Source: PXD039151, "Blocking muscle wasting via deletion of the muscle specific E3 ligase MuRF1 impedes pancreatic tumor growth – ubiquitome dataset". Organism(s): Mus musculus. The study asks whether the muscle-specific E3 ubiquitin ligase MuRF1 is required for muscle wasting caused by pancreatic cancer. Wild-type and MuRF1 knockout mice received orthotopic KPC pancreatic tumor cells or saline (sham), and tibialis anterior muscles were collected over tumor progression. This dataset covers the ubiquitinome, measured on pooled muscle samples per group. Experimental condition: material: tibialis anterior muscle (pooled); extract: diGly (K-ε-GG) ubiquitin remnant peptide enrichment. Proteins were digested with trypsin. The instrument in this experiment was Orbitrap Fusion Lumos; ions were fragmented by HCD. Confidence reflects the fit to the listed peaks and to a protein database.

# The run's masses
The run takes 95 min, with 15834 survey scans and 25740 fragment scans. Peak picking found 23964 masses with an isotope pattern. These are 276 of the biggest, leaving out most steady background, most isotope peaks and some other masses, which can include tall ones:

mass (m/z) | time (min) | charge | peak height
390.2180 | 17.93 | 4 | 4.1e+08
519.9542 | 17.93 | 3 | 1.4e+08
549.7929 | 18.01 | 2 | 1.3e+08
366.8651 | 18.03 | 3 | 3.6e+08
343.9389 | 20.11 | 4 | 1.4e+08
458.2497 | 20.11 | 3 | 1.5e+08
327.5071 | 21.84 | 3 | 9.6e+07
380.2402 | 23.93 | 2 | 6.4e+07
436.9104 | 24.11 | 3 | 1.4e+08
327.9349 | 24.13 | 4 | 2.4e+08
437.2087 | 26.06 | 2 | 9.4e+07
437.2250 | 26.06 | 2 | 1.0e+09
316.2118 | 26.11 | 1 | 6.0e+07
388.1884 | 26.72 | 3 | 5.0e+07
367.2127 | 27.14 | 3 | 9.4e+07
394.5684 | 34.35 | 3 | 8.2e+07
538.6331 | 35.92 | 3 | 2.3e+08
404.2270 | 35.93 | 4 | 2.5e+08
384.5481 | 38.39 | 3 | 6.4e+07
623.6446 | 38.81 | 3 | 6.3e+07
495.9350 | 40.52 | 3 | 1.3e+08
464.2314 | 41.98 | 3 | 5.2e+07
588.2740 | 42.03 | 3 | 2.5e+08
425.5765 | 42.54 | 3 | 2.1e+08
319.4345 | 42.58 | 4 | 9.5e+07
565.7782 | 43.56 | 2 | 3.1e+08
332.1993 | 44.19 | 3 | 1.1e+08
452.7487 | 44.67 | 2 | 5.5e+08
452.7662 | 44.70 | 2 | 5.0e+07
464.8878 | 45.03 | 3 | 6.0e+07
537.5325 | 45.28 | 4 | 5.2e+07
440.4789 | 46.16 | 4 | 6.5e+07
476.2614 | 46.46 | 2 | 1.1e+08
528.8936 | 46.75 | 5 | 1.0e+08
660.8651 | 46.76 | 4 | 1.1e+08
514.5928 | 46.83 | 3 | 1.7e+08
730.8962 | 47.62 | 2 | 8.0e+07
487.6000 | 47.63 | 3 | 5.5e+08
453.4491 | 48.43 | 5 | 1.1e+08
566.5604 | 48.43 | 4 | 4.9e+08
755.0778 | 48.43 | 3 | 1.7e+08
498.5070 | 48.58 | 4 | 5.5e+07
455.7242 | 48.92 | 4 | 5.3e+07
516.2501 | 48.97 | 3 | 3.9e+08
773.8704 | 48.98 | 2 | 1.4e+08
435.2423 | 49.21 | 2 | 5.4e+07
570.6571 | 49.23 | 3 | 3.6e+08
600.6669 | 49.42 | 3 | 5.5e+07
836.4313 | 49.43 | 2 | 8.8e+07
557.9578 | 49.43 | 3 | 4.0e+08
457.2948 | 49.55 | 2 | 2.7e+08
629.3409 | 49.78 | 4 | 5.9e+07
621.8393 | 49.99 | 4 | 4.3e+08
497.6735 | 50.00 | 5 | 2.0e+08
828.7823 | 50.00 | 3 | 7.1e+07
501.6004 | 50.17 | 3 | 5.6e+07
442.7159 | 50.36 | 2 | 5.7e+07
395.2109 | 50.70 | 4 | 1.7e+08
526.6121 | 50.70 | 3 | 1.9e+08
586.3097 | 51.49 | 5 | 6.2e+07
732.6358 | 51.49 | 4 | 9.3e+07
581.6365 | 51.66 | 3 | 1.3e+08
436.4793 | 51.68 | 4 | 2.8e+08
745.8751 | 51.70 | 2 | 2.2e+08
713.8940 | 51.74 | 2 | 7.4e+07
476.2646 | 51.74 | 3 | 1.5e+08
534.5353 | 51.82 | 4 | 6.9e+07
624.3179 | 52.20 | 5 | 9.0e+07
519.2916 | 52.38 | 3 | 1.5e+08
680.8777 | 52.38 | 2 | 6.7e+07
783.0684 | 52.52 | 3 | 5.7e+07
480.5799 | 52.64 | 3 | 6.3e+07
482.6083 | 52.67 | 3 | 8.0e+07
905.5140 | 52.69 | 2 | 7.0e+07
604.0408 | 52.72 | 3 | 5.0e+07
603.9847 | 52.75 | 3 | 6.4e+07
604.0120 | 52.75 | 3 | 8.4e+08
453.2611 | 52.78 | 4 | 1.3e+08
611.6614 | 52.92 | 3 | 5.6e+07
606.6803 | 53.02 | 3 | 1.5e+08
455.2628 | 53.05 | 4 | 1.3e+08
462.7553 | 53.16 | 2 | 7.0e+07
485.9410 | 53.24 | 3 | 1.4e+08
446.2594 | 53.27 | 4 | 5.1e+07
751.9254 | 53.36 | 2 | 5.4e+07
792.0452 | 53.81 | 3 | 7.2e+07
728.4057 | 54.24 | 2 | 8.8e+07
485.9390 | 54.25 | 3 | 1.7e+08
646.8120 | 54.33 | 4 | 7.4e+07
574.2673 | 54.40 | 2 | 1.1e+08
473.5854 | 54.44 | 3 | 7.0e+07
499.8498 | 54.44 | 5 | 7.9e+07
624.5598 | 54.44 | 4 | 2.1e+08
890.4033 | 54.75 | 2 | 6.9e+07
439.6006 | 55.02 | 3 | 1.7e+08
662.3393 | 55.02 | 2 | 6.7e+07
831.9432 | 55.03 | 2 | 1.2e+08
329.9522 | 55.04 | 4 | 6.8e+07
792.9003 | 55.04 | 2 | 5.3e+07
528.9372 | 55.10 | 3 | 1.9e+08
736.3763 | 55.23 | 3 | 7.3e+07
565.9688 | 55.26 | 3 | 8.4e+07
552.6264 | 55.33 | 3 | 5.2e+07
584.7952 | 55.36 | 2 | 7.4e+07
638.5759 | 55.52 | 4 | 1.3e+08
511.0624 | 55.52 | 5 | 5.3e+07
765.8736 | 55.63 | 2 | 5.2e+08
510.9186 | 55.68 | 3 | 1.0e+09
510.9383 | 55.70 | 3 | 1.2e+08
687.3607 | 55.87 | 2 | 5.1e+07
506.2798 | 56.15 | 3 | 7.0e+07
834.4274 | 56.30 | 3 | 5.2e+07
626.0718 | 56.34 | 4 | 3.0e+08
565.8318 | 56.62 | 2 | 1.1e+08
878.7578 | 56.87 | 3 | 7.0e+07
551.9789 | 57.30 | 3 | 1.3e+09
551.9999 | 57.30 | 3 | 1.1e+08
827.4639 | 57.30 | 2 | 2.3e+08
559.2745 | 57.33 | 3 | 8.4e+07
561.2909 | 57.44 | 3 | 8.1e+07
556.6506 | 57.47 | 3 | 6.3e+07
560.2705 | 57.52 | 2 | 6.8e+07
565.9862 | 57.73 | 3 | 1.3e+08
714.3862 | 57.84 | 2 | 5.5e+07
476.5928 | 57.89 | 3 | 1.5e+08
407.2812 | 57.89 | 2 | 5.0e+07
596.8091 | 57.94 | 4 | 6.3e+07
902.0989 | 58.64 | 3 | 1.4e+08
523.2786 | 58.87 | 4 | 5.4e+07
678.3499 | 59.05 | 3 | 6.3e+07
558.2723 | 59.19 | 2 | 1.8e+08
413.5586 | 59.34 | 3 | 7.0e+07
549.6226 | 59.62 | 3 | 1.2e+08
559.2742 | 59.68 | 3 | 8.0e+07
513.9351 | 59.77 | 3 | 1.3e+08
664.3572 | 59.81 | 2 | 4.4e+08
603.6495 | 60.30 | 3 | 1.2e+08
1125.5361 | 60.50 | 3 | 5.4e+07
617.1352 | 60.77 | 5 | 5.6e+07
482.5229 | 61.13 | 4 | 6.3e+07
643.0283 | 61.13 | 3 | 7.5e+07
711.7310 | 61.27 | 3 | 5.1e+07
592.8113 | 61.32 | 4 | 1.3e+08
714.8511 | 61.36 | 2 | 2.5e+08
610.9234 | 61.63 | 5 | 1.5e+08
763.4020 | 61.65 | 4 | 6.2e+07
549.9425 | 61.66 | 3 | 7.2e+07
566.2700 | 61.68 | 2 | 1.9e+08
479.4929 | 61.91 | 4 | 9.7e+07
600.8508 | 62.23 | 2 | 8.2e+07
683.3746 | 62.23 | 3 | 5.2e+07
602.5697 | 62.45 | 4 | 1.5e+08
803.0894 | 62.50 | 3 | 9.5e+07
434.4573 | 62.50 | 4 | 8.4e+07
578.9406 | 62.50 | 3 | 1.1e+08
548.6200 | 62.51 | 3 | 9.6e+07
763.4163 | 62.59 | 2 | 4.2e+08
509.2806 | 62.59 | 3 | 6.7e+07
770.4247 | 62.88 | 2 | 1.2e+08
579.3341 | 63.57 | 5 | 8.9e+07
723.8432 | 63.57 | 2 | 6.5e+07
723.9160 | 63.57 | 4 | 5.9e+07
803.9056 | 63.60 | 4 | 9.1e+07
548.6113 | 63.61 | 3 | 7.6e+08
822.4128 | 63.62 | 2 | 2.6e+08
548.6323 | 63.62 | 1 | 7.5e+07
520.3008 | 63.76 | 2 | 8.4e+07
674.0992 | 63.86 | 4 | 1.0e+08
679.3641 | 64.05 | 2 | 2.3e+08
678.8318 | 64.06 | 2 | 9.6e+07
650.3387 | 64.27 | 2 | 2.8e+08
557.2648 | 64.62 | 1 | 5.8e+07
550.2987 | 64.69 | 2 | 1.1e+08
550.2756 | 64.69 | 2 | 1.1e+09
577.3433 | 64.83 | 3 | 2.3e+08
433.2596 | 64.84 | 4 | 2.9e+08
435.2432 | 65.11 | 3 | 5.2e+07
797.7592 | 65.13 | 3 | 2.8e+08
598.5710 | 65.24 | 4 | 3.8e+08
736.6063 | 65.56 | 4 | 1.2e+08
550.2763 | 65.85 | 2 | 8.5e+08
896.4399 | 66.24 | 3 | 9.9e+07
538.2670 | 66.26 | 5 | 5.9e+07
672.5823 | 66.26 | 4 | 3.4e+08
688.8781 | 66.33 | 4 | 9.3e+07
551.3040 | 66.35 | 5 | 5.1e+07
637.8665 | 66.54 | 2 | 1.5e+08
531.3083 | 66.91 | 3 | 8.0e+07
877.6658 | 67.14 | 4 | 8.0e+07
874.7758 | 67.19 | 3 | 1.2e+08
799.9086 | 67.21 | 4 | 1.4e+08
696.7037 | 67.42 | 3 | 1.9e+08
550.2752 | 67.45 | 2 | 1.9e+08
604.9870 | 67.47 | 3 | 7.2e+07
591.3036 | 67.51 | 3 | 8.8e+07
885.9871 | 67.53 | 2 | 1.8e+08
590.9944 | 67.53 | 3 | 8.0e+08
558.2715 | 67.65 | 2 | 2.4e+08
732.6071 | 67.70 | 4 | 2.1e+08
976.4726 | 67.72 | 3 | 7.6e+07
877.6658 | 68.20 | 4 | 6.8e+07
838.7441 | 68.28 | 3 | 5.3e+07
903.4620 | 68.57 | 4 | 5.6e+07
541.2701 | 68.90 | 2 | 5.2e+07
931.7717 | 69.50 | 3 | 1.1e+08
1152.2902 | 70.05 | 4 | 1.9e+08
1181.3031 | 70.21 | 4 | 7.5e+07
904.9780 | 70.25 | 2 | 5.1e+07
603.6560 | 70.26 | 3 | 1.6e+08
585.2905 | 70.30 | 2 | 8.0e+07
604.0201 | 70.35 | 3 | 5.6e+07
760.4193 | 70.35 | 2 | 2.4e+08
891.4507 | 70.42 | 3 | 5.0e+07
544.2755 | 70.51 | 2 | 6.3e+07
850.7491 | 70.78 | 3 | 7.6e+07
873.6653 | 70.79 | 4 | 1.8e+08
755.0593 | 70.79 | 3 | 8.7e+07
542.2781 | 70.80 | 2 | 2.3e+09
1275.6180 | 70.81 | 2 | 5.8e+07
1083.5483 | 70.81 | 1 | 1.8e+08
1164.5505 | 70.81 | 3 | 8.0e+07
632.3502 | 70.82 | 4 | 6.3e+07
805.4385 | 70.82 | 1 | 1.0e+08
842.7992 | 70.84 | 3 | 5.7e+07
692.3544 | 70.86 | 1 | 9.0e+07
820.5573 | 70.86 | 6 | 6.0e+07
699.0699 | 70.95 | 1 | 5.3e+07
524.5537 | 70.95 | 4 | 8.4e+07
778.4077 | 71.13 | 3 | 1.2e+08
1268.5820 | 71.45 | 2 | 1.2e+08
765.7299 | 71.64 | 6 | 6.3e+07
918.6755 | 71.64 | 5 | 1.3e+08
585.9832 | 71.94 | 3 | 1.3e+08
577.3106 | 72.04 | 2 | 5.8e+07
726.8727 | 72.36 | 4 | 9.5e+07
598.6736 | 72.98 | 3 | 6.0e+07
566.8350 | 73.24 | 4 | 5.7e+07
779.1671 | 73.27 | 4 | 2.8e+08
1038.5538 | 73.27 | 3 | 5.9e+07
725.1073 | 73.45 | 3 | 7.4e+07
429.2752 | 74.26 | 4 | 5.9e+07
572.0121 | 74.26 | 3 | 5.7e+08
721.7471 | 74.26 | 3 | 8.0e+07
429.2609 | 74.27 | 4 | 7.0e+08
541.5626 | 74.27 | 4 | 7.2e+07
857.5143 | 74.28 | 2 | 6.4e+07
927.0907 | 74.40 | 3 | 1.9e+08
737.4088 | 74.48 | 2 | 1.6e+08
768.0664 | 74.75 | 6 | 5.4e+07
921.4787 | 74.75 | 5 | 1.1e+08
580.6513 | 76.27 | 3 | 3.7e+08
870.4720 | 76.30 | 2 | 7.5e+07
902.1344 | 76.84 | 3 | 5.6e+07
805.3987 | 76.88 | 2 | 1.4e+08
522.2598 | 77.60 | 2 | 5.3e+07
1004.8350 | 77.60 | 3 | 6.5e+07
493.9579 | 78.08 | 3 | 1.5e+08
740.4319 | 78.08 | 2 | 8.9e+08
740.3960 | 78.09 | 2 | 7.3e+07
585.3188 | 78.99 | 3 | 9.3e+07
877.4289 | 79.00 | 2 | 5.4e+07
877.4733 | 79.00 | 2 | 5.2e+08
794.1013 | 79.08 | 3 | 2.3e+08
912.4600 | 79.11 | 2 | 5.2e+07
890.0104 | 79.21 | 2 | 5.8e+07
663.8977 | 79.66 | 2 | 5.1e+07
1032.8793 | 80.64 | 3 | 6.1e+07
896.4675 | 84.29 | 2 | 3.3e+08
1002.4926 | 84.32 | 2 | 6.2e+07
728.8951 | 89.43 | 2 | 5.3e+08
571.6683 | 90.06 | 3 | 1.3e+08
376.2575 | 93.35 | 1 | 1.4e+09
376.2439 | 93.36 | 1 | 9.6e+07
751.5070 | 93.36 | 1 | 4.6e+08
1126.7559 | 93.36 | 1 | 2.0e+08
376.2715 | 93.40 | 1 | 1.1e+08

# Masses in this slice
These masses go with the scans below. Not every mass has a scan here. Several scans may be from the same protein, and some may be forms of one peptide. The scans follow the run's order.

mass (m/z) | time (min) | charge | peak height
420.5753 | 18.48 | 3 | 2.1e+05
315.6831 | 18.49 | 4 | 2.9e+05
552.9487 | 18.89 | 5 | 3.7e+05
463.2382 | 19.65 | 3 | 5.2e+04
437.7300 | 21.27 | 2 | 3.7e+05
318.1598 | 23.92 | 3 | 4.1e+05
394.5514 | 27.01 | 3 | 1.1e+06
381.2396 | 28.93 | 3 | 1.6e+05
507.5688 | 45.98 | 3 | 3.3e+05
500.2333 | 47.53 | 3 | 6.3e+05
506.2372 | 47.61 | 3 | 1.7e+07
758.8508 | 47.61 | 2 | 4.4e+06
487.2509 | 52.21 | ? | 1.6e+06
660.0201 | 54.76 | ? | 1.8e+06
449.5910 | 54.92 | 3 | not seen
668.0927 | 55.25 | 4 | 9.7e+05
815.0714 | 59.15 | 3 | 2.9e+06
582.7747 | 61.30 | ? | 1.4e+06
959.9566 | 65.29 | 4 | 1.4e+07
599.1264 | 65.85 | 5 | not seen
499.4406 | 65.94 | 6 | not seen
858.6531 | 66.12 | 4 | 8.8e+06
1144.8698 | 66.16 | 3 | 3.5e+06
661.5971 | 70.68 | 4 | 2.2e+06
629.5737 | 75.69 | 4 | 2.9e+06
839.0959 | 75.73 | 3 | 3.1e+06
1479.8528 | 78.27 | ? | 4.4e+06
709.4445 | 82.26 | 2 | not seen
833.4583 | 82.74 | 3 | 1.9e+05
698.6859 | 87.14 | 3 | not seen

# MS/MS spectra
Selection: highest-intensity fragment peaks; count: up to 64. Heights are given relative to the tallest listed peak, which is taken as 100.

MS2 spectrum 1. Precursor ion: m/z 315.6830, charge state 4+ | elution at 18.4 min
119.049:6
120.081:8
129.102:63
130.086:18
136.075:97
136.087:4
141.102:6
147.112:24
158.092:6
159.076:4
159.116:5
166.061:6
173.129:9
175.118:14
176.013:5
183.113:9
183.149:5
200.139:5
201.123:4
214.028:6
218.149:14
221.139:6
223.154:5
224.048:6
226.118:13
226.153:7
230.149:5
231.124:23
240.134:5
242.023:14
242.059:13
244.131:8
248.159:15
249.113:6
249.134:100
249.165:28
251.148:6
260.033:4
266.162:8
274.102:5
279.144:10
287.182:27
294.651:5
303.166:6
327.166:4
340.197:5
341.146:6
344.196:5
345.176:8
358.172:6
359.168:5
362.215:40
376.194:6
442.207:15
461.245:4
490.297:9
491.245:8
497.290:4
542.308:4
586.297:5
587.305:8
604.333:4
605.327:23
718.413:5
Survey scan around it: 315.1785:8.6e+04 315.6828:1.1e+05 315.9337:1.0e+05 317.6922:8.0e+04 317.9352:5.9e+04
Ion assignments:
- 129.102: y1-H2O
- 130.086: y1-NH3
- 136.075: imm Y
- 147.112: y1
- 223.154: HI-CO internal
- 230.149: y2-H2O
- 244.131: DK internal
- 248.159: y2
- 249.134: b2-NH3
- 251.148: HI internal
- 266.162: b2
- 294.651: y5-NH3++
- 303.166: y5++
- 344.196: y3-H2O
- 345.176: y3-NH3
- 358.172: DKN internal
- 362.215: b3-NH3
- 490.297: y4
- 542.308: b4
- 587.305: y5-H2O
- 605.327: y5
- 718.413: y6
Best hit: KHIYIDKNTK (confident)
Source protein: Succinate--CoA ligase [ADP/GDP-forming] subunit alpha, mitochondrial (Suclg1, Q9WUM5)

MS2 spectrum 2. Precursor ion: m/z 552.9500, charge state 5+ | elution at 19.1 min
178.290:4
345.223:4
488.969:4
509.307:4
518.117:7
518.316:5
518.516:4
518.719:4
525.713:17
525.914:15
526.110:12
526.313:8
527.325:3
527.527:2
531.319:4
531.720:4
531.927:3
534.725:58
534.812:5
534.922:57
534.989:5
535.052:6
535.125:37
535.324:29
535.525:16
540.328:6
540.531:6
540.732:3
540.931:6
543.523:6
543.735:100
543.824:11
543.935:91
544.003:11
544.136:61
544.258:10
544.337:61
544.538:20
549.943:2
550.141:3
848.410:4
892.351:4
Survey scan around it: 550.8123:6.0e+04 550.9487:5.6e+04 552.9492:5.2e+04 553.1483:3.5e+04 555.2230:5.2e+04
Ion assignments: no assignments
Best hit: no peptide assigned

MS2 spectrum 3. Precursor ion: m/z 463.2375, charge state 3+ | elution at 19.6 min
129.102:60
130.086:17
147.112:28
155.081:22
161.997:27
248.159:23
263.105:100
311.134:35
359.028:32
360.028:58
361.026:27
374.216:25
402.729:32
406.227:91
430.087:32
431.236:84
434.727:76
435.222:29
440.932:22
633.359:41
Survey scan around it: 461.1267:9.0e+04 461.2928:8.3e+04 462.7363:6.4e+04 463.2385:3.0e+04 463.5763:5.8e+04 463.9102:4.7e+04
Ion assignments: no assignments
Best hit: no peptide assigned

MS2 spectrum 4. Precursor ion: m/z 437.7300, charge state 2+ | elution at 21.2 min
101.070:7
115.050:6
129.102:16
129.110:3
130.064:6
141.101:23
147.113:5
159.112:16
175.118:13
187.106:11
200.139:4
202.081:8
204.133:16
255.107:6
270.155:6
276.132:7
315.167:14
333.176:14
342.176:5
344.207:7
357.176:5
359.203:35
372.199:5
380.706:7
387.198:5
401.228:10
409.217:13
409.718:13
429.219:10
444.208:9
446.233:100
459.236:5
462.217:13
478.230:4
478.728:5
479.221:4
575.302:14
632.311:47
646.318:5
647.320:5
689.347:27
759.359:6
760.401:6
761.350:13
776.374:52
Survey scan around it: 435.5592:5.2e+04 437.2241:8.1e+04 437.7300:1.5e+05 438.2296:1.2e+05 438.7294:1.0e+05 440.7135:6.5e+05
Ion assignments:
- 115.050: b2
- 175.118: y1
- 372.199: GKW internal
- 380.706: y6++
- 401.228: a4
- 409.217: y7++
- 409.718: y7++ iso1
- 429.219: b4
- 446.233: y4
- 632.311: y5
- 760.401: y6
Best hit: GGKWPSSR (probable)
Source protein: RNA-binding protein 7 (Rbm7, Q9CQT2)
Likely also present: VSNLEEGK (2+), giving y1 147.113, b2 187.106, y2 204.133, y3 333.176, y4 462.217, y5 575.302, y6 689.347, y7 776.374

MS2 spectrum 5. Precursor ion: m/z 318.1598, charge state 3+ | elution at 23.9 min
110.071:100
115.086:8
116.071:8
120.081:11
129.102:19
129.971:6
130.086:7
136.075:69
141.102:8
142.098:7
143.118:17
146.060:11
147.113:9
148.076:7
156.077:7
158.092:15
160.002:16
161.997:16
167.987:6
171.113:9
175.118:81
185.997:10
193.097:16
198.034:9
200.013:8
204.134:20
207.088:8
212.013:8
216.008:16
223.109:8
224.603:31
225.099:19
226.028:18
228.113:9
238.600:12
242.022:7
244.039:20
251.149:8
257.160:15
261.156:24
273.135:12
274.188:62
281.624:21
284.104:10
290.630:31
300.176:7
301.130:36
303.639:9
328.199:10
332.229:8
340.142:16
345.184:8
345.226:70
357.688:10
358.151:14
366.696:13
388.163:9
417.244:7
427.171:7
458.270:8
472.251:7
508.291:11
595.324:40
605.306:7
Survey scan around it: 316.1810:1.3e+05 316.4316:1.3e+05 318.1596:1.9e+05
Ion assignments:
- 110.071: imm H
- 136.075: imm Y
- 143.118: AV-CO internal
- 158.092: y1-NH3
- 171.113: AV internal
- 175.118: y1
- 193.097: a2
- 207.088: HS-H2O internal
- 225.099: HS internal
- 257.160: y2-NH3
- 273.135: YH-CO internal
- 274.188: y2
- 301.130: YH internal
- 328.199: y3-NH3
- 340.142: b6++
- 345.226: y3
- 357.688: y6-H2O++
- 358.151: b3
- 366.696: y6++
- 388.163: YHS internal
- 427.171: b4-H2O
- 508.291: y4
- 595.324: y5
Best hit: GYHSYAVR (confident)
Source protein: Junctophilin-2 (Jph2, Q9ET78)

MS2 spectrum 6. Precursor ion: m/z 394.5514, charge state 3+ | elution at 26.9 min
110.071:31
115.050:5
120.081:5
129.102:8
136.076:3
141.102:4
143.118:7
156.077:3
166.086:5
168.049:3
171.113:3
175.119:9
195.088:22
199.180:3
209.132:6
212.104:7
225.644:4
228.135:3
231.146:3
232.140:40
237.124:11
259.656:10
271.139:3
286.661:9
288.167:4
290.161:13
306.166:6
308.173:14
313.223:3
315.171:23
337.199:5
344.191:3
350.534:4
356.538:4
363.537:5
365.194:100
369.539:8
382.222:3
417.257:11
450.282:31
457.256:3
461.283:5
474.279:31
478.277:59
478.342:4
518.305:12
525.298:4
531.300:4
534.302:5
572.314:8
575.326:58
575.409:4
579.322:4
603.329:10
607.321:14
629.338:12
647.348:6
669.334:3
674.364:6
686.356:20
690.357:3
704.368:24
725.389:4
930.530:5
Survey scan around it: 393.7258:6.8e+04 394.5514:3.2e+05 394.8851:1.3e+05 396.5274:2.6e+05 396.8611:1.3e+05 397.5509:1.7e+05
Ion assignments:
- 110.071: imm H
- 143.118: GL-CO internal
- 171.113: GL internal
- 175.119: y1
- 195.088: b2
- 228.135: GLG internal
- 232.140: y2
- 288.167: y4++
- 290.161: b3-H2O
- 308.173: b3
- 337.199: a4
- 344.191: TK(gg) internal
- 365.194: b4
- 450.282: a5
- 457.256: y3-NH3
- 474.279: y3
- 478.277: b5
- 575.326: y4
- 579.322: a6
- 607.321: b6
- 686.356: y5-H2O
- 690.357: b7-H2O
- 704.368: y5
Best hit: HGLGIETK(gg)GR (confident)
Source protein: Junctophilin-2 (Jph2, Q9ET78)

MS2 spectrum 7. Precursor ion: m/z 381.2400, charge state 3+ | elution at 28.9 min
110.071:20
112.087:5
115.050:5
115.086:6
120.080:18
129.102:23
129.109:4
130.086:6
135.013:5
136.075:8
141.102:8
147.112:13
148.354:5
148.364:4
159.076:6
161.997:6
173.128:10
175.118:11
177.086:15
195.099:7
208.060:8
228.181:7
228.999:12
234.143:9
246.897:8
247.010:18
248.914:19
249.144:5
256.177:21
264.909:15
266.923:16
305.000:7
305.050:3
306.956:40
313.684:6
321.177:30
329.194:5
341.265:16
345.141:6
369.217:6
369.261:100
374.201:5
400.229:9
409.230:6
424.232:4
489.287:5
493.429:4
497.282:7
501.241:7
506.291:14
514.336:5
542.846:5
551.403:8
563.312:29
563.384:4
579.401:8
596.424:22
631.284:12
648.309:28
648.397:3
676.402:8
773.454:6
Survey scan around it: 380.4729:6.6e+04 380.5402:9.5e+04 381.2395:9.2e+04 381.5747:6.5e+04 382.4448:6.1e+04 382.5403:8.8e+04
Ion assignments:
- 112.087: imm R-NH3
- 120.080: b2-NH3++
- 129.102: y1-H2O
- 130.086: y1-NH3
- 147.112: y1
- 228.181: a2
- 234.143: y2
- 256.177: b2
- 321.177: y3
- 341.265: a3
- 369.261: b3
- 551.403: a5
- 563.312: y4
- 579.401: b5
- 676.402: y5
- 773.454: y6
Best hit: RVLPLK(gg)SSK (confident)
Source protein: Junctophilin-2 (Jph2, Q9ET78)

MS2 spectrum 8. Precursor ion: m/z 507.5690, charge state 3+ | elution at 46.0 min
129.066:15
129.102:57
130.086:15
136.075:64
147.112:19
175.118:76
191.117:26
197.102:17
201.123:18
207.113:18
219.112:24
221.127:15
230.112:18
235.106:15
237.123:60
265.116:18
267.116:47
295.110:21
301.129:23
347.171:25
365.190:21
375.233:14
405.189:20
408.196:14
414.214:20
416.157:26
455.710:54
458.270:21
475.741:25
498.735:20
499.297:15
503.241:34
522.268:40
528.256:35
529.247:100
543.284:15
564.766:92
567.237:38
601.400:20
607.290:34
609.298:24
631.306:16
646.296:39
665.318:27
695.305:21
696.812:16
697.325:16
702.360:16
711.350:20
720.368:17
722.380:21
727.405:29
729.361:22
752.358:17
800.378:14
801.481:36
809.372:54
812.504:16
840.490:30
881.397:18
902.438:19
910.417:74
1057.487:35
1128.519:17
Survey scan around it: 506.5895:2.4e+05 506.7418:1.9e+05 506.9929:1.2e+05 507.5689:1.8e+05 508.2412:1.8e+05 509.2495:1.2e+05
Ion assignments:
- 129.066: b2
- 136.075: imm Y
- 175.118: y1
- 191.117: AF-CO internal
- 207.113: YA-CO internal
- 219.112: AF internal
- 230.112: b3
- 235.106: YA internal
- 237.123: TY-CO internal
- 265.116: TY internal
- 301.129: HY internal
- 365.190: y2
- 405.189: y6++
- 455.710: y7++
- 528.256: y3
- 529.247: y8++
- 564.766: y9++
- 646.296: y10++
- 665.318: y4
- 696.812: y11++
- 752.358: y5
- 809.372: y6
- 910.417: y7
- 1057.487: y8
- 1128.519: y9
Best hit: GATYAFTGSHYW(kyn)R (probable)
Source protein: Hemopexin (Hpx, Q91X72)

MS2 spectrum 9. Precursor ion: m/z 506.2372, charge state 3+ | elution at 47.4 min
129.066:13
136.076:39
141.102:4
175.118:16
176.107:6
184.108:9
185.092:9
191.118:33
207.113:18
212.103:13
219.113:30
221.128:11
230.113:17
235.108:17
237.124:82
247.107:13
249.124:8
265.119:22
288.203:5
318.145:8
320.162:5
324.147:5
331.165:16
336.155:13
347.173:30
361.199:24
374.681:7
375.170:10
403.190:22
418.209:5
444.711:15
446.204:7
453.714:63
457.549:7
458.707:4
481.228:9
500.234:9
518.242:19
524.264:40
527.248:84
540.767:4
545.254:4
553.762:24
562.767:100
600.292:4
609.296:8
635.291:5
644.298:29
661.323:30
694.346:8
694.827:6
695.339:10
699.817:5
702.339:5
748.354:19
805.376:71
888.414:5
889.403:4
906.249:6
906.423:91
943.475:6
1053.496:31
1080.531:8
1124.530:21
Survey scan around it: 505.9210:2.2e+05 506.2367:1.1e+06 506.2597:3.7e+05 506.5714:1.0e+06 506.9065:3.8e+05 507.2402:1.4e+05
Against scan 8, this peptide measures about 4.00 Da lighter. Recurring here: scan 8's b2, b3 and y1. Moved by the same mass: that scan's y2 to 361.199, y3 to 524.264, y4 to 661.323, y5 to 748.354, y6 to 805.376.
Ion assignments:
- 129.066: b2
- 136.076: imm Y
- 175.118: y1
- 191.118: AF-CO internal
- 207.113: YA-CO internal
- 212.103: b3-H2O
- 219.113: AF internal
- 221.128: FT-CO internal
- 230.113: b3
- 235.108: YA internal
- 237.124: TY-CO internal
- 247.107: TY-H2O internal
- 249.124: FT internal
- 265.119: TY internal
- 318.145: ATY-H2O internal
- 320.162: AFT internal
- 331.165: y4++
- 336.155: ATY internal
- 361.199: y2
- 374.681: y5++
- 375.170: b4-H2O
- 403.190: y6++
- 444.711: y7-H2O++
- 446.204: b5-H2O
- 453.714: y7++
- 500.234: precursor-H2O+++
- 518.242: y8-H2O++
- 524.264: y3
- 527.248: y8++
- 553.762: y9-H2O++
- 562.767: y9++
- 635.291: y10-H2O++
- 644.298: y10++
- 661.323: y4
- 694.827: y11++
- 748.354: y5
- 805.376: y6
- 888.414: y7-H2O
- 889.403: y7-NH3
- 906.423: y7
- 1053.496: y8
- 1124.530: y9
Best hit: GATYAFTGSHYWR (confident)
Source protein: Hemopexin (Hpx, Q91X72)

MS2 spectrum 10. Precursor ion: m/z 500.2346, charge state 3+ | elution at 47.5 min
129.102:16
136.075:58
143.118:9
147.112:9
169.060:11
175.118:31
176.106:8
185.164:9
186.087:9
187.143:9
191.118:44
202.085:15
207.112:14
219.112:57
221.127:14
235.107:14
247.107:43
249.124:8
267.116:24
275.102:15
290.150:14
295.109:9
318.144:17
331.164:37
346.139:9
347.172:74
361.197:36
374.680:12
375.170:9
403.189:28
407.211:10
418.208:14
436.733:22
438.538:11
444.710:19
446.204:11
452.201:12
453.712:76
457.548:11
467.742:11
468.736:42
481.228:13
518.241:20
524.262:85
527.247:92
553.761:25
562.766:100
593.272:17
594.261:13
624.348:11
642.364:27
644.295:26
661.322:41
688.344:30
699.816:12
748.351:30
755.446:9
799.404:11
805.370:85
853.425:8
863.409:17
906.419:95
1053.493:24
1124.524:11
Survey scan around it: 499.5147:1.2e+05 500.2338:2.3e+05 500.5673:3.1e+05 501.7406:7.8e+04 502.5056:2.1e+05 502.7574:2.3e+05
Compared with scan 9, the neutral mass is about 18.01 Da lighter. Recurring here: that scan's y6++, y7, y7++, y8, y8++, y9, y9++ and y10++.
Ion assignments:
- 136.075: imm Y
- 175.118: y1
- 191.118: AF-CO internal
- 207.112: YA-CO internal
- 219.112: AF internal
- 221.127: FT-CO internal
- 235.107: YA internal
- 247.107: T(-h2o)Y internal
- 249.124: FT internal
- 318.144: AT(-h2o)Y internal
- 331.164: y4++
- 347.172: a4
- 361.197: y2
- 374.680: y5++
- 375.170: b4
- 403.189: y6++
- 418.208: a5
- 444.710: y7-H2O++
- 446.204: b5
- 453.712: y7++
- 457.548: y11+++
- 481.228: y12+++
- 518.241: y8-H2O++
- 524.262: y3
- 527.247: y8++
- 553.761: y9-H2O++
- 562.766: y9++
- 593.272: b6
- 644.295: y10++
- 661.322: y4
- 748.351: y5
- 805.370: y6
- 906.419: y7
- 1053.493: y8
- 1124.524: y9
Best hit: GAT(-h2o)YAFTGSHYWR (probable)
Source protein: Hemopexin (Hpx, Q91X72)

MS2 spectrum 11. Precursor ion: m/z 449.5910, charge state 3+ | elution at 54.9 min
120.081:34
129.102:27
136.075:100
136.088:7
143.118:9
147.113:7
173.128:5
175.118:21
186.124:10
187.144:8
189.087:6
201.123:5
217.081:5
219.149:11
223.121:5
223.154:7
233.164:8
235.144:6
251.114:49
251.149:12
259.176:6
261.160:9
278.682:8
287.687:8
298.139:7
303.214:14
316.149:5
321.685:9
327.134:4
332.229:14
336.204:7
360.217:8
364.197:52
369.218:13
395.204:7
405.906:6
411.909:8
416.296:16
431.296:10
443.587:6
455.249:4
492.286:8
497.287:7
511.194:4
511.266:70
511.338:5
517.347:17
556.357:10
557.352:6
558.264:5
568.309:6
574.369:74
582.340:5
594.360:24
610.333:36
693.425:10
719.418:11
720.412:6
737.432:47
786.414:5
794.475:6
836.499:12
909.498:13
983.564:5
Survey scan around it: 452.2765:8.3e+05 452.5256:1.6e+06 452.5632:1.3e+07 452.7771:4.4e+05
Ion assignments:
- 120.081: imm F
- 136.075: imm Y
- 175.118: y1
- 223.121: a2
- 223.154: HI-CO internal
- 233.164: IF-CO internal
- 251.114: b2
- 251.149: HI internal
- 259.176: y4++
- 261.160: IF internal
- 278.682: y5-H2O++
- 287.687: y5++
- 303.214: y2
- 336.204: a3
- 360.217: y6-H2O++
- 364.197: b3
- 369.218: y6++
- 411.909: y10+++
- 416.296: y3
- 443.587: precursor-H2O+++
- 492.286: y8++
- 497.287: HIFV internal
- 511.266: b4
- 517.347: y4
- 556.357: y5-H2O
- 574.369: y5
- 582.340: a5
- 610.333: b5
- 719.418: y6-H2O
- 737.432: y6
- 836.499: y7
- 983.564: y8
Best hit: (ac)-AHIFVYGTLKR (confident)
Source protein: Gamma-glutamylaminecyclotransferase (Ggact, Q923B0)

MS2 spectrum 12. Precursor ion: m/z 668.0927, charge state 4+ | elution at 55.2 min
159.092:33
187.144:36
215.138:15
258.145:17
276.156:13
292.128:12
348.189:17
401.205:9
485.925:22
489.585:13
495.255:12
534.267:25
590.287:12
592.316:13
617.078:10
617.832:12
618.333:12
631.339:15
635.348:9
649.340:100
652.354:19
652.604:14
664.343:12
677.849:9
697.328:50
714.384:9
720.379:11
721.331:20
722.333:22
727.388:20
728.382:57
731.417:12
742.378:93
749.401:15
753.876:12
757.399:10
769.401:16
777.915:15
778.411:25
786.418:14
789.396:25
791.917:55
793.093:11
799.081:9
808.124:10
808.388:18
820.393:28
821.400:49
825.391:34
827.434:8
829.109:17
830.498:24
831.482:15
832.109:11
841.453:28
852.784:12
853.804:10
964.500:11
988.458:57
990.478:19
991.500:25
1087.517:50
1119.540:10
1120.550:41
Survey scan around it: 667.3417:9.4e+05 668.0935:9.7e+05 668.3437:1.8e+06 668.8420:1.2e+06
Ion assignments:
- 159.092: imm W
- 292.128: YQ internal
- 348.189: y3
- 495.255: b13+++
- 534.267: y4
- 592.316: b11++
- 649.340: b12++
- 697.328: y5
- 731.417: b7
- 742.378: b13++
- 791.917: b14++
- 808.388: y12++
- 825.391: y6
- 830.498: b8
- 841.453: b15++
- 988.458: y7
- 1087.517: y8
Best hit: ARGPVHLVHSENWVVYQYWNSK (confident)
Source protein: ER membrane protein complex subunit 1 (Emc1, Q8C7X2)
Likely also present: TIEGIVMAADSAR (2+), giving b2 215.138, b4 401.205, y6 590.287, y7 721.331, y8 820.393, y11 1119.540

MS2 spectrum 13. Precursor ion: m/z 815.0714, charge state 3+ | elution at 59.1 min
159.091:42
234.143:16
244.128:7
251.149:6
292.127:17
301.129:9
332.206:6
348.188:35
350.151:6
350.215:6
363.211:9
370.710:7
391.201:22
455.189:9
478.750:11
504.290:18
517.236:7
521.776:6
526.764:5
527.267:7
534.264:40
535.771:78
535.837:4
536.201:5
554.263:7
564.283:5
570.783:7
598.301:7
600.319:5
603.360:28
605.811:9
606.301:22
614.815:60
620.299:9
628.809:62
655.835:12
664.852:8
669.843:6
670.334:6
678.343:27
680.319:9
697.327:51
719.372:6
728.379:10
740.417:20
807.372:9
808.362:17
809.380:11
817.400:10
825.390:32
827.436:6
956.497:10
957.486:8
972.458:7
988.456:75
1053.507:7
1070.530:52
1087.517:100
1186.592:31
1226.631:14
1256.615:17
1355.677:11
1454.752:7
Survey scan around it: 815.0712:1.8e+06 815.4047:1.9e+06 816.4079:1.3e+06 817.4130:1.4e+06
Ion assignments: no assignments
Best hit: unassigned

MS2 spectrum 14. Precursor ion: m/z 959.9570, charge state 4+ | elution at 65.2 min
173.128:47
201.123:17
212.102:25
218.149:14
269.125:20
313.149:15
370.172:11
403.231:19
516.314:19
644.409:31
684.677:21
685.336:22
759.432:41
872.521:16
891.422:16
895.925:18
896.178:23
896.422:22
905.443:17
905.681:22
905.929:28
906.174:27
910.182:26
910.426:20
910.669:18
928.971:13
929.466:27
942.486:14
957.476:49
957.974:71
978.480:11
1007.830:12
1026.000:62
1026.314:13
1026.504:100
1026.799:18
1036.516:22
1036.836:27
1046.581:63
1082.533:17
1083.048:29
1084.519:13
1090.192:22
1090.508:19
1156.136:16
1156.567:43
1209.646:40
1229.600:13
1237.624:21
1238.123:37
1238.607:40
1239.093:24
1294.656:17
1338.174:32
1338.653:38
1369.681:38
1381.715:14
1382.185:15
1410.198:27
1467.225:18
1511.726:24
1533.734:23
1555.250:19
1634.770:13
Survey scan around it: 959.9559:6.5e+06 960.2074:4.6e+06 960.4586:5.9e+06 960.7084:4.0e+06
Ion assignments:
- 173.128: a2
- 201.123: b2
- 212.102: PN internal
- 218.149: y2
- 269.125: GPN internal
- 370.172: GPNT internal
- 403.231: y4
- 516.314: y5
- 644.409: y6
- 684.677: y18+++
- 685.336: y12++
- 759.432: y7
- 872.521: y8
- 929.466: y16++
- 957.974: y17++
- 978.480: y26+++
- 1026.504: y18++
- 1036.516: y28+++
- 1046.581: y10
- 1083.048: y19++
- 1156.567: y20++
- 1209.646: y11
- 1229.600: y21-NH3++
- 1238.123: y21++
- 1294.656: y22++
- 1338.174: y23++
- 1369.681: y12
- 1410.198: y25++
- 1467.225: y26++
Best hit: SLGPNTC(cam)SSNGSSLYFIHGPN(deam)LYC(cam)YSSIDKLNAAK (likely)
Source protein: Hemopexin (Hpx, Q91X72), if the peptide is right

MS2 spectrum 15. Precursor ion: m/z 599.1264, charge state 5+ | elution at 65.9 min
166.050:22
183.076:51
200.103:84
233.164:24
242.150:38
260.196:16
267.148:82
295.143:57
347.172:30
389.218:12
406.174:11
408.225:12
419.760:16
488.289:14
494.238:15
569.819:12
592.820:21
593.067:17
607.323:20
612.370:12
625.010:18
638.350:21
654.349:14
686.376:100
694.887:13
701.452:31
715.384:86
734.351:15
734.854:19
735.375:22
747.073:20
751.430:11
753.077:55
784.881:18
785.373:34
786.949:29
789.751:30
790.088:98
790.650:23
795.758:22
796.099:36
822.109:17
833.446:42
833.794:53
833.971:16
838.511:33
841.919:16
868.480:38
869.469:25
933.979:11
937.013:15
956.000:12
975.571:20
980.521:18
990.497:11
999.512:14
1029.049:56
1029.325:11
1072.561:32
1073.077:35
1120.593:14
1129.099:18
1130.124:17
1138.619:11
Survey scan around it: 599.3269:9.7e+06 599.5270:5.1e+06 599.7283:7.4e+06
Ion assignments:
- 183.076: b2-NH3
- 200.103: b2
- 242.150: LQ internal
- 260.196: y2
- 267.148: FF-CO internal
- 295.143: FF internal
- 347.172: b3
- 389.218: FLQ internal
- 408.225: FFL internal
- 419.760: y8++
- 488.289: y9++
- 494.238: b4
- 569.819: y10++
- 607.323: b5
- 625.010: y16+++
- 638.350: y11++
- 686.376: y18+++
- 694.887: y12++
- 701.452: y7
- 715.384: y19+++
- 735.375: b6
- 751.430: y13++
- 753.077: y20+++
- 786.949: y14++
- 795.758: y21+++
- 796.099: y21+++ iso1
- 833.446: y22+++
- 838.511: y8
- 868.480: y15++
- 937.013: y16++
- 975.571: y9
- 980.521: y17++
- 1029.049: y18++
- 1072.561: y19++
- 1120.593: y20-NH3++
- 1129.099: y20++
- 1138.619: y10
Best hit: AQFFLQLSPSHYALLHYHHGAVTLLK (confident)
Source protein: ER membrane protein complex subunit 1 (Emc1, Q8C7X2)

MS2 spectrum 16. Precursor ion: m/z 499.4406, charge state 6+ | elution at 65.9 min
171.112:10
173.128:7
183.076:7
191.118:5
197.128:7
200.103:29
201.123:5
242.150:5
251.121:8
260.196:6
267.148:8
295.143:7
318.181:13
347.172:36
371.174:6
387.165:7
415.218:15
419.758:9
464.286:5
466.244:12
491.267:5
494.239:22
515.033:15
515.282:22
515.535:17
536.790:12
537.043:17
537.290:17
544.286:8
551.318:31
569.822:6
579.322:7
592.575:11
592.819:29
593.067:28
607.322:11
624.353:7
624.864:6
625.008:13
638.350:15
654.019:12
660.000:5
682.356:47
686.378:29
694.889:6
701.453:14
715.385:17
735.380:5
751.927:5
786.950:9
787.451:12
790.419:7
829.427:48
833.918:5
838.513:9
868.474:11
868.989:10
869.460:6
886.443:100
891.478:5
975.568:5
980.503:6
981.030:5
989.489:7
The same neutral mass as scan 15, at another charge and at about the same time. Recurring here: scan 15's y10++, y11++, y12++, y14++, y15++, y16+++, y18+++ and y19+++.
Ion assignments:
- 183.076: b2-NH3
- 200.103: b2
- 260.196: y2
- 347.172: b3
- 419.758: y8++
- 466.244: a4
- 494.239: b4
- 569.822: y10++
- 579.322: y15+++
- 607.322: b5
- 625.008: y16+++
- 638.350: y11++
- 654.019: y17+++
- 686.378: y18+++
- 694.889: y12++
- 701.453: y7
- 715.385: y19+++
- 735.380: b6
- 786.950: y14++
- 787.451: y14++ iso1
- 838.513: y8
- 868.474: y15++
- 975.568: y9
Best hit: AQFFLQLSPSHYALLHYHHGAVTLLK (confident)
Source protein: ER membrane protein complex subunit 1 (Emc1, Q8C7X2)
Likely also present: LGFMSAFVK (2+), giving b2 171.112, b3 318.181, y4 464.286, y5 551.318, y6 682.356, y7 829.427, y8 886.443

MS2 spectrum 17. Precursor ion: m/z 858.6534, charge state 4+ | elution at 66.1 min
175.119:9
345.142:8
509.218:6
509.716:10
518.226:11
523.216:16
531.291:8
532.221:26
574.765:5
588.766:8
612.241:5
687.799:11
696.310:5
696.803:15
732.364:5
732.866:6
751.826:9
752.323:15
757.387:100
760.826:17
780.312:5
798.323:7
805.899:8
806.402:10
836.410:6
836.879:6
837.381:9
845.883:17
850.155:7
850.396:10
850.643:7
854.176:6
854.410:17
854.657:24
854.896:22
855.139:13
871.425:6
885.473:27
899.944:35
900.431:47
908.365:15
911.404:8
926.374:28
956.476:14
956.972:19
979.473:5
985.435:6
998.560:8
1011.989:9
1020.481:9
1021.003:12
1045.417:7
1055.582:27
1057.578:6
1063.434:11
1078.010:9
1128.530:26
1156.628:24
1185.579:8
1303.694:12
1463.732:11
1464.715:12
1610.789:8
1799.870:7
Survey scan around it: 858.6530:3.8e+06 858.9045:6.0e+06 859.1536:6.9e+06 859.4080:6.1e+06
Ion assignments:
- 175.119: y1
- 345.142: TDQ internal
- 523.216: b9-H2O++
- 531.291: y4
- 532.221: b9++
- 588.766: b10++
- 612.241: b6
- 687.799: b12-H2O++
- 696.803: b12++
- 732.364: y12++
- 732.866: y12++ iso1
- 751.826: b13-H2O++
- 752.323: b13-NH3++
- 757.387: y6
- 760.826: b13++
- 780.312: b7-H2O
- 798.323: b7
- 805.899: y13++
- 806.402: y13++ iso1
- 836.879: b15-H2O++
- 837.381: b15-NH3++
- 845.883: b15++
- 854.410: precursor-NH3++++
- 854.657: precursor-NH3++++ iso1
- 871.425: y14++
- 885.473: y7
- 899.944: y15++
- 908.365: b8-H2O
- 911.404: b16++
- 926.374: b8
- 956.476: y16++
- 956.972: y16++ iso1
- 998.560: y8
- 1011.989: y17-NH3++
- 1045.417: b9-H2O
- 1055.582: y9
- 1063.434: b9
- 1078.010: y18++
- 1128.530: y19++
- 1156.628: y10
- 1303.694: y11
- 1463.732: y12
- 1610.789: y13
Best hit: EGSSHNWQHITDQIGMFC(cam)FTGLKPEQVER (confident)
Source protein: Aspartate aminotransferase, mitochondrial (Got2, P05202)

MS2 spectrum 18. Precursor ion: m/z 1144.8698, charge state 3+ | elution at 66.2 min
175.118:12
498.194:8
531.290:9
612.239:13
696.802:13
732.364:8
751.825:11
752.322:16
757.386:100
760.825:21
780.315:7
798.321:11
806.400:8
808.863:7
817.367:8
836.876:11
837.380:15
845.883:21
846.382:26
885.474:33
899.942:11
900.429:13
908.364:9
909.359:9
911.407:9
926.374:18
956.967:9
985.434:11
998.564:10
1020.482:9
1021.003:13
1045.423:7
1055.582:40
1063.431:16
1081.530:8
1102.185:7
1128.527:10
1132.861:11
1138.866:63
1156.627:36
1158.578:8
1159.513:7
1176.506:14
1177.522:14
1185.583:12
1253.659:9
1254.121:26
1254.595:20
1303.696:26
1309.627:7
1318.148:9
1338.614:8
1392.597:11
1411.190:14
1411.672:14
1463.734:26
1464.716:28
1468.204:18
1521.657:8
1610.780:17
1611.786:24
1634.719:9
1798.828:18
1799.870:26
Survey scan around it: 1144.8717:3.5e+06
Ion assignments: no assignments
Best hit: unassigned

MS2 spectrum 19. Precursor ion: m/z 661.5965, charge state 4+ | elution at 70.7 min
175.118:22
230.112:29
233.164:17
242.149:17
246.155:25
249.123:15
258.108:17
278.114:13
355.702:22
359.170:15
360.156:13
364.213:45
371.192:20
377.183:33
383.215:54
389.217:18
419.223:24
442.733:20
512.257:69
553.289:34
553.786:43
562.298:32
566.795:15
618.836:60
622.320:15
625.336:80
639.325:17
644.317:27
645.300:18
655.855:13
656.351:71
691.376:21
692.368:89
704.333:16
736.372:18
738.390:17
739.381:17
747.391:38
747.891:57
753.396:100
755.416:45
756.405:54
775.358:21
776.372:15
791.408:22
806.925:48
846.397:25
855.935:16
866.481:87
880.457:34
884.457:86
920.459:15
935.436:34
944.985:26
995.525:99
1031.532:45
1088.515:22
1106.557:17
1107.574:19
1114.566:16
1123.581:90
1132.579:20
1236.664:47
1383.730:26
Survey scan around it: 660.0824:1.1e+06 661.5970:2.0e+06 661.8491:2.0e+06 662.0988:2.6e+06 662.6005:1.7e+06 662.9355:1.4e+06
Ion assignments:
- 175.118: y1
- 230.112: TQ internal
- 242.149: LQ internal
- 246.155: y2
- 249.123: FT internal
- 258.108: QE internal
- 278.114: NY internal
- 371.192: LQE internal
- 377.183: NYV internal
- 383.215: y3
- 389.217: QFL internal
- 442.733: b7++
- 512.257: y4
- 553.289: y9-H2O++
- 553.786: y9-NH3++
- 562.298: y9++
- 566.795: b9++
- 618.836: y10++
- 625.336: y5
- 639.325: b5-NH3
- 656.351: b5
- 692.368: y11++
- 736.372: y6-NH3
- 738.390: b6-NH3
- 747.391: y12-H2O++
- 747.891: y12-NH3++
- 753.396: y6
- 755.416: b6
- 756.405: y12++
- 806.925: y13++
- 866.481: y7
- 880.457: y14++
- 884.457: b7
- 944.985: y15++
- 995.525: y8
- 1031.532: b8
- 1106.557: y9-NH3
- 1114.566: b9-H2O
- 1123.581: y9
- 1132.579: b9
- 1236.664: y10
- 1383.730: y11
Best hit: KHLNYVEFTQFLQELQLEHAR (confident)
Source protein: Electrogenic aspartate/glutamate antiporter SLC25A12, mitochondrial (Slc25a12, Q8BH59)

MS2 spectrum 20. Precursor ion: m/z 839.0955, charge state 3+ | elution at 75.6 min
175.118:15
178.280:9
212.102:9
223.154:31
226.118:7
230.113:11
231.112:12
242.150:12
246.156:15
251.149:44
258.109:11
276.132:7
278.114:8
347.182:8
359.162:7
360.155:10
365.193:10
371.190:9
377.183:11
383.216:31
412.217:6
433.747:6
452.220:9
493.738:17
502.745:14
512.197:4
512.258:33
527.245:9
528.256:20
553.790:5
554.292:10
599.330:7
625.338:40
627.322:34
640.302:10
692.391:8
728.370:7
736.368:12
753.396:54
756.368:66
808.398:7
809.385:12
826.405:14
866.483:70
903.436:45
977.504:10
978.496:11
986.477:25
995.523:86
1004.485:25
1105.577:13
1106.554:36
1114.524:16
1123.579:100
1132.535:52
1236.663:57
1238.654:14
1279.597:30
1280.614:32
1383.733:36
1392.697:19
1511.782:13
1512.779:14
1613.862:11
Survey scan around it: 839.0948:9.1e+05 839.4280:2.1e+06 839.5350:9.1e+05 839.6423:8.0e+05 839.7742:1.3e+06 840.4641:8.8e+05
Against scan 19, the neutral mass is about 128.09 Da lighter. Recurring here: that scan's y4, y5, y6, y7, y8, y9, y10 and y11. Moved by the same mass: that scan's b5 to 528.256 (b4 here), b6 to 627.322 (b5 here), b7 to 756.368 (b6 here), b8 to 903.436 (b7 here), b9 to 1004.485 (b8 here).
Ion assignments:
- 175.118: y1
- 212.102: TQ-H2O internal
- 223.154: a2
- 230.113: TQ internal
- 242.150: LQ internal
- 246.156: y2
- 251.149: b2
- 258.109: QE internal
- 276.132: QF internal
- 278.114: NY internal
- 347.182: b3-H2O
- 365.193: b3
- 371.190: LQE internal
- 377.183: NYV internal
- 383.216: y3
- 433.747: y7++
- 452.220: b7++
- 493.738: b8-H2O++
- 502.745: b8++
- 512.258: y4
- 528.256: b4
- 553.790: y9-NH3++
- 599.330: a5
- 625.338: y5
- 627.322: b5
- 640.302: b10++
- 728.370: a6
- 736.368: y6-NH3
- 753.396: y6
- 756.368: b6
- 866.483: y7
- 903.436: b7
- 977.504: y8-H2O
- 978.496: y8-NH3
- 986.477: b8-H2O
- 995.523: y8
- 1004.485: b8
- 1105.577: y9-H2O
- 1106.554: y9-NH3
- 1114.524: b9-H2O
- 1123.579: y9
- 1132.535: b9
- 1236.663: y10
- 1279.597: b10
- 1383.733: y11
- 1392.697: b11
- 1511.782: y12
- 1512.779: y12 iso1
Best hit: HLNYVEFTQFLQELQLEHAR (confident)
Source protein: Electrogenic aspartate/glutamate antiporter SLC25A12, mitochondrial (Slc25a12, Q8BH59)

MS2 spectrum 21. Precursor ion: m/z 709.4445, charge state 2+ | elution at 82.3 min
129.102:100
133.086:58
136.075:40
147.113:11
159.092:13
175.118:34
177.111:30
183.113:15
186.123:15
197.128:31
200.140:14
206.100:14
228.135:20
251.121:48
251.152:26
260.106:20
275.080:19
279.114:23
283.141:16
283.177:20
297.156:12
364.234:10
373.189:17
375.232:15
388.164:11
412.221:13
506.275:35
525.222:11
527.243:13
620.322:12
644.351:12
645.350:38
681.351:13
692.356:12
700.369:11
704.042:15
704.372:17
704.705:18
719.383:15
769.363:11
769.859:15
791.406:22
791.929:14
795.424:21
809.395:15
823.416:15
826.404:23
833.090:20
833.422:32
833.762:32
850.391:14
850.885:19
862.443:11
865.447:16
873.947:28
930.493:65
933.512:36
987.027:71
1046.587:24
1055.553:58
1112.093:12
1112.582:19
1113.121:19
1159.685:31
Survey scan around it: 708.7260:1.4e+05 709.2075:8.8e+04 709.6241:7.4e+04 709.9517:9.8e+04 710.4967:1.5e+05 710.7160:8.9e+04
Ion assignments: no assignments
Best hit: unassigned

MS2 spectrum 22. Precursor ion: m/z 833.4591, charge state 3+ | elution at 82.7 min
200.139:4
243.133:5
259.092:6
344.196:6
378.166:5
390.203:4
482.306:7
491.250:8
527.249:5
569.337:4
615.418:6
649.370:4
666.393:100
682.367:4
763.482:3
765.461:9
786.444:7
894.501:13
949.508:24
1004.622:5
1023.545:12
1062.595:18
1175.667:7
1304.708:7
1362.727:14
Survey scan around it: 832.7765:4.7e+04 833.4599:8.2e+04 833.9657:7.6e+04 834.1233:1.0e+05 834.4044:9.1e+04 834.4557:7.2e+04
Ion assignments:
- 243.133: LE internal
- 259.092: EE internal
- 390.203: FLE internal
- 482.306: y4
- 569.337: y5
- 615.418: b5
- 649.370: y6-NH3
- 666.393: y6
- 765.461: y7
- 894.501: y8
- 1004.622: b8
- 1023.545: y9
- 1362.727: b11
Best hit: KLLFLFLEDNELEEVPSPLPR (probable)
Source protein: Keratocan (Kera, O35367)

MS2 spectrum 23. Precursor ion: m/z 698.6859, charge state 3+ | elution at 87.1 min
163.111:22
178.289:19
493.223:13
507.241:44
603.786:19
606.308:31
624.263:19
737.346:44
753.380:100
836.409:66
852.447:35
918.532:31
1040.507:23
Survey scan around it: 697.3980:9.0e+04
Ion assignments:
- 493.223: b4
- 507.241: y5
- 606.308: y6
- 624.263: b5
- 737.346: b6
- 753.380: y7
- 836.409: b7
- 852.447: y8
- 1040.507: b9
Best hit: C(pyrocam)VLHMLVFGTTVFVSGSEK (likely)
Source protein: Peroxisomal acyl-coenzyme A oxidase 3 (Acox3, Q9EPL9), if the peptide is right

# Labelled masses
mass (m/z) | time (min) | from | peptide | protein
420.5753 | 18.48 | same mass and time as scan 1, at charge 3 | KHIYIDKNTK | Suclg1
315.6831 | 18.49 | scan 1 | KHIYIDKNTK | Suclg1
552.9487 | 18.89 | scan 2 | not assigned | -
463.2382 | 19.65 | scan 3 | not assigned | -
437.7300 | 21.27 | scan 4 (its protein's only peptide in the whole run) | GGKWPSSR | Rbm7 (rests on one peptide)
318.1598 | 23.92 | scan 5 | GYHSYAVR | Jph2
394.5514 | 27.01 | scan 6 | HGLGIETK(gg)GR | Jph2
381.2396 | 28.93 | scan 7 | RVLPLK(gg)SSK | Jph2
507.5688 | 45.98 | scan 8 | GATYAFTGSHYW(kyn)R | Hpx
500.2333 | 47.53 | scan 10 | GAT(-h2o)YAFTGSHYWR | Hpx
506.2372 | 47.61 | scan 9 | GATYAFTGSHYWR | Hpx
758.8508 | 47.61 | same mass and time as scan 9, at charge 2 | GATYAFTGSHYWR | Hpx
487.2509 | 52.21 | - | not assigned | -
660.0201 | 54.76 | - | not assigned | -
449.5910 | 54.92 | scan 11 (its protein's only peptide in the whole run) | (ac)-AHIFVYGTLKR | Ggact (rests on one peptide)
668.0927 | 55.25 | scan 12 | ARGPVHLVHSENWVVYQYWNSK | Emc1
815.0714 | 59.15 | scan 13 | not assigned | -
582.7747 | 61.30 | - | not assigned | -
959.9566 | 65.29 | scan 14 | SLGPNTC(cam)SSNGSSLYFIHGPN(deam)LYC(cam)YSSIDKLNAAK (uncertain) | Hpx, if the peptide is right
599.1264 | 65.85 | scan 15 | AQFFLQLSPSHYALLHYHHGAVTLLK | Emc1
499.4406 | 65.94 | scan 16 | AQFFLQLSPSHYALLHYHHGAVTLLK | Emc1
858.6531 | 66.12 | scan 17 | EGSSHNWQHITDQIGMFC(cam)FTGLKPEQVER | Got2
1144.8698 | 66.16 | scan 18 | not assigned | -
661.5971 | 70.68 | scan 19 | KHLNYVEFTQFLQELQLEHAR | Slc25a12
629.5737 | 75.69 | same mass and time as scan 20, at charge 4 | HLNYVEFTQFLQELQLEHAR | Slc25a12
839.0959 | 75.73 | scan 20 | HLNYVEFTQFLQELQLEHAR | Slc25a12
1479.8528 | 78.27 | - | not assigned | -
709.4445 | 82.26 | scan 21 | not assigned | -
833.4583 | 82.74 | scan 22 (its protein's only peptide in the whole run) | KLLFLFLEDNELEEVPSPLPR | Kera (rests on one peptide)
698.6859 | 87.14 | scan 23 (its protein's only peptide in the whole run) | C(pyrocam)VLHMLVFGTTVFVSGSEK (uncertain) | Acox3, if the peptide is right (rests on one peptide)

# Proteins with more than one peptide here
- Scans 5, 6 and 7: 3 peptides of Junctophilin-2 (Jph2, Q9ET78). These scans cover residues 70-79, 347-355 and 558-565 of its 696 residues.
- Scans 12, 15 and 16: 2 peptides of ER membrane protein complex subunit 1 (Emc1, Q8C7X2). These scans cover residues 290-315 and 782-803 of its 997 residues.
- Scans 19 and 20: 2 peptides of Electrogenic aspartate/glutamate antiporter SLC25A12, mitochondrial (Slc25a12, Q8BH59). These scans cover residues 143-163 of its 677 residues.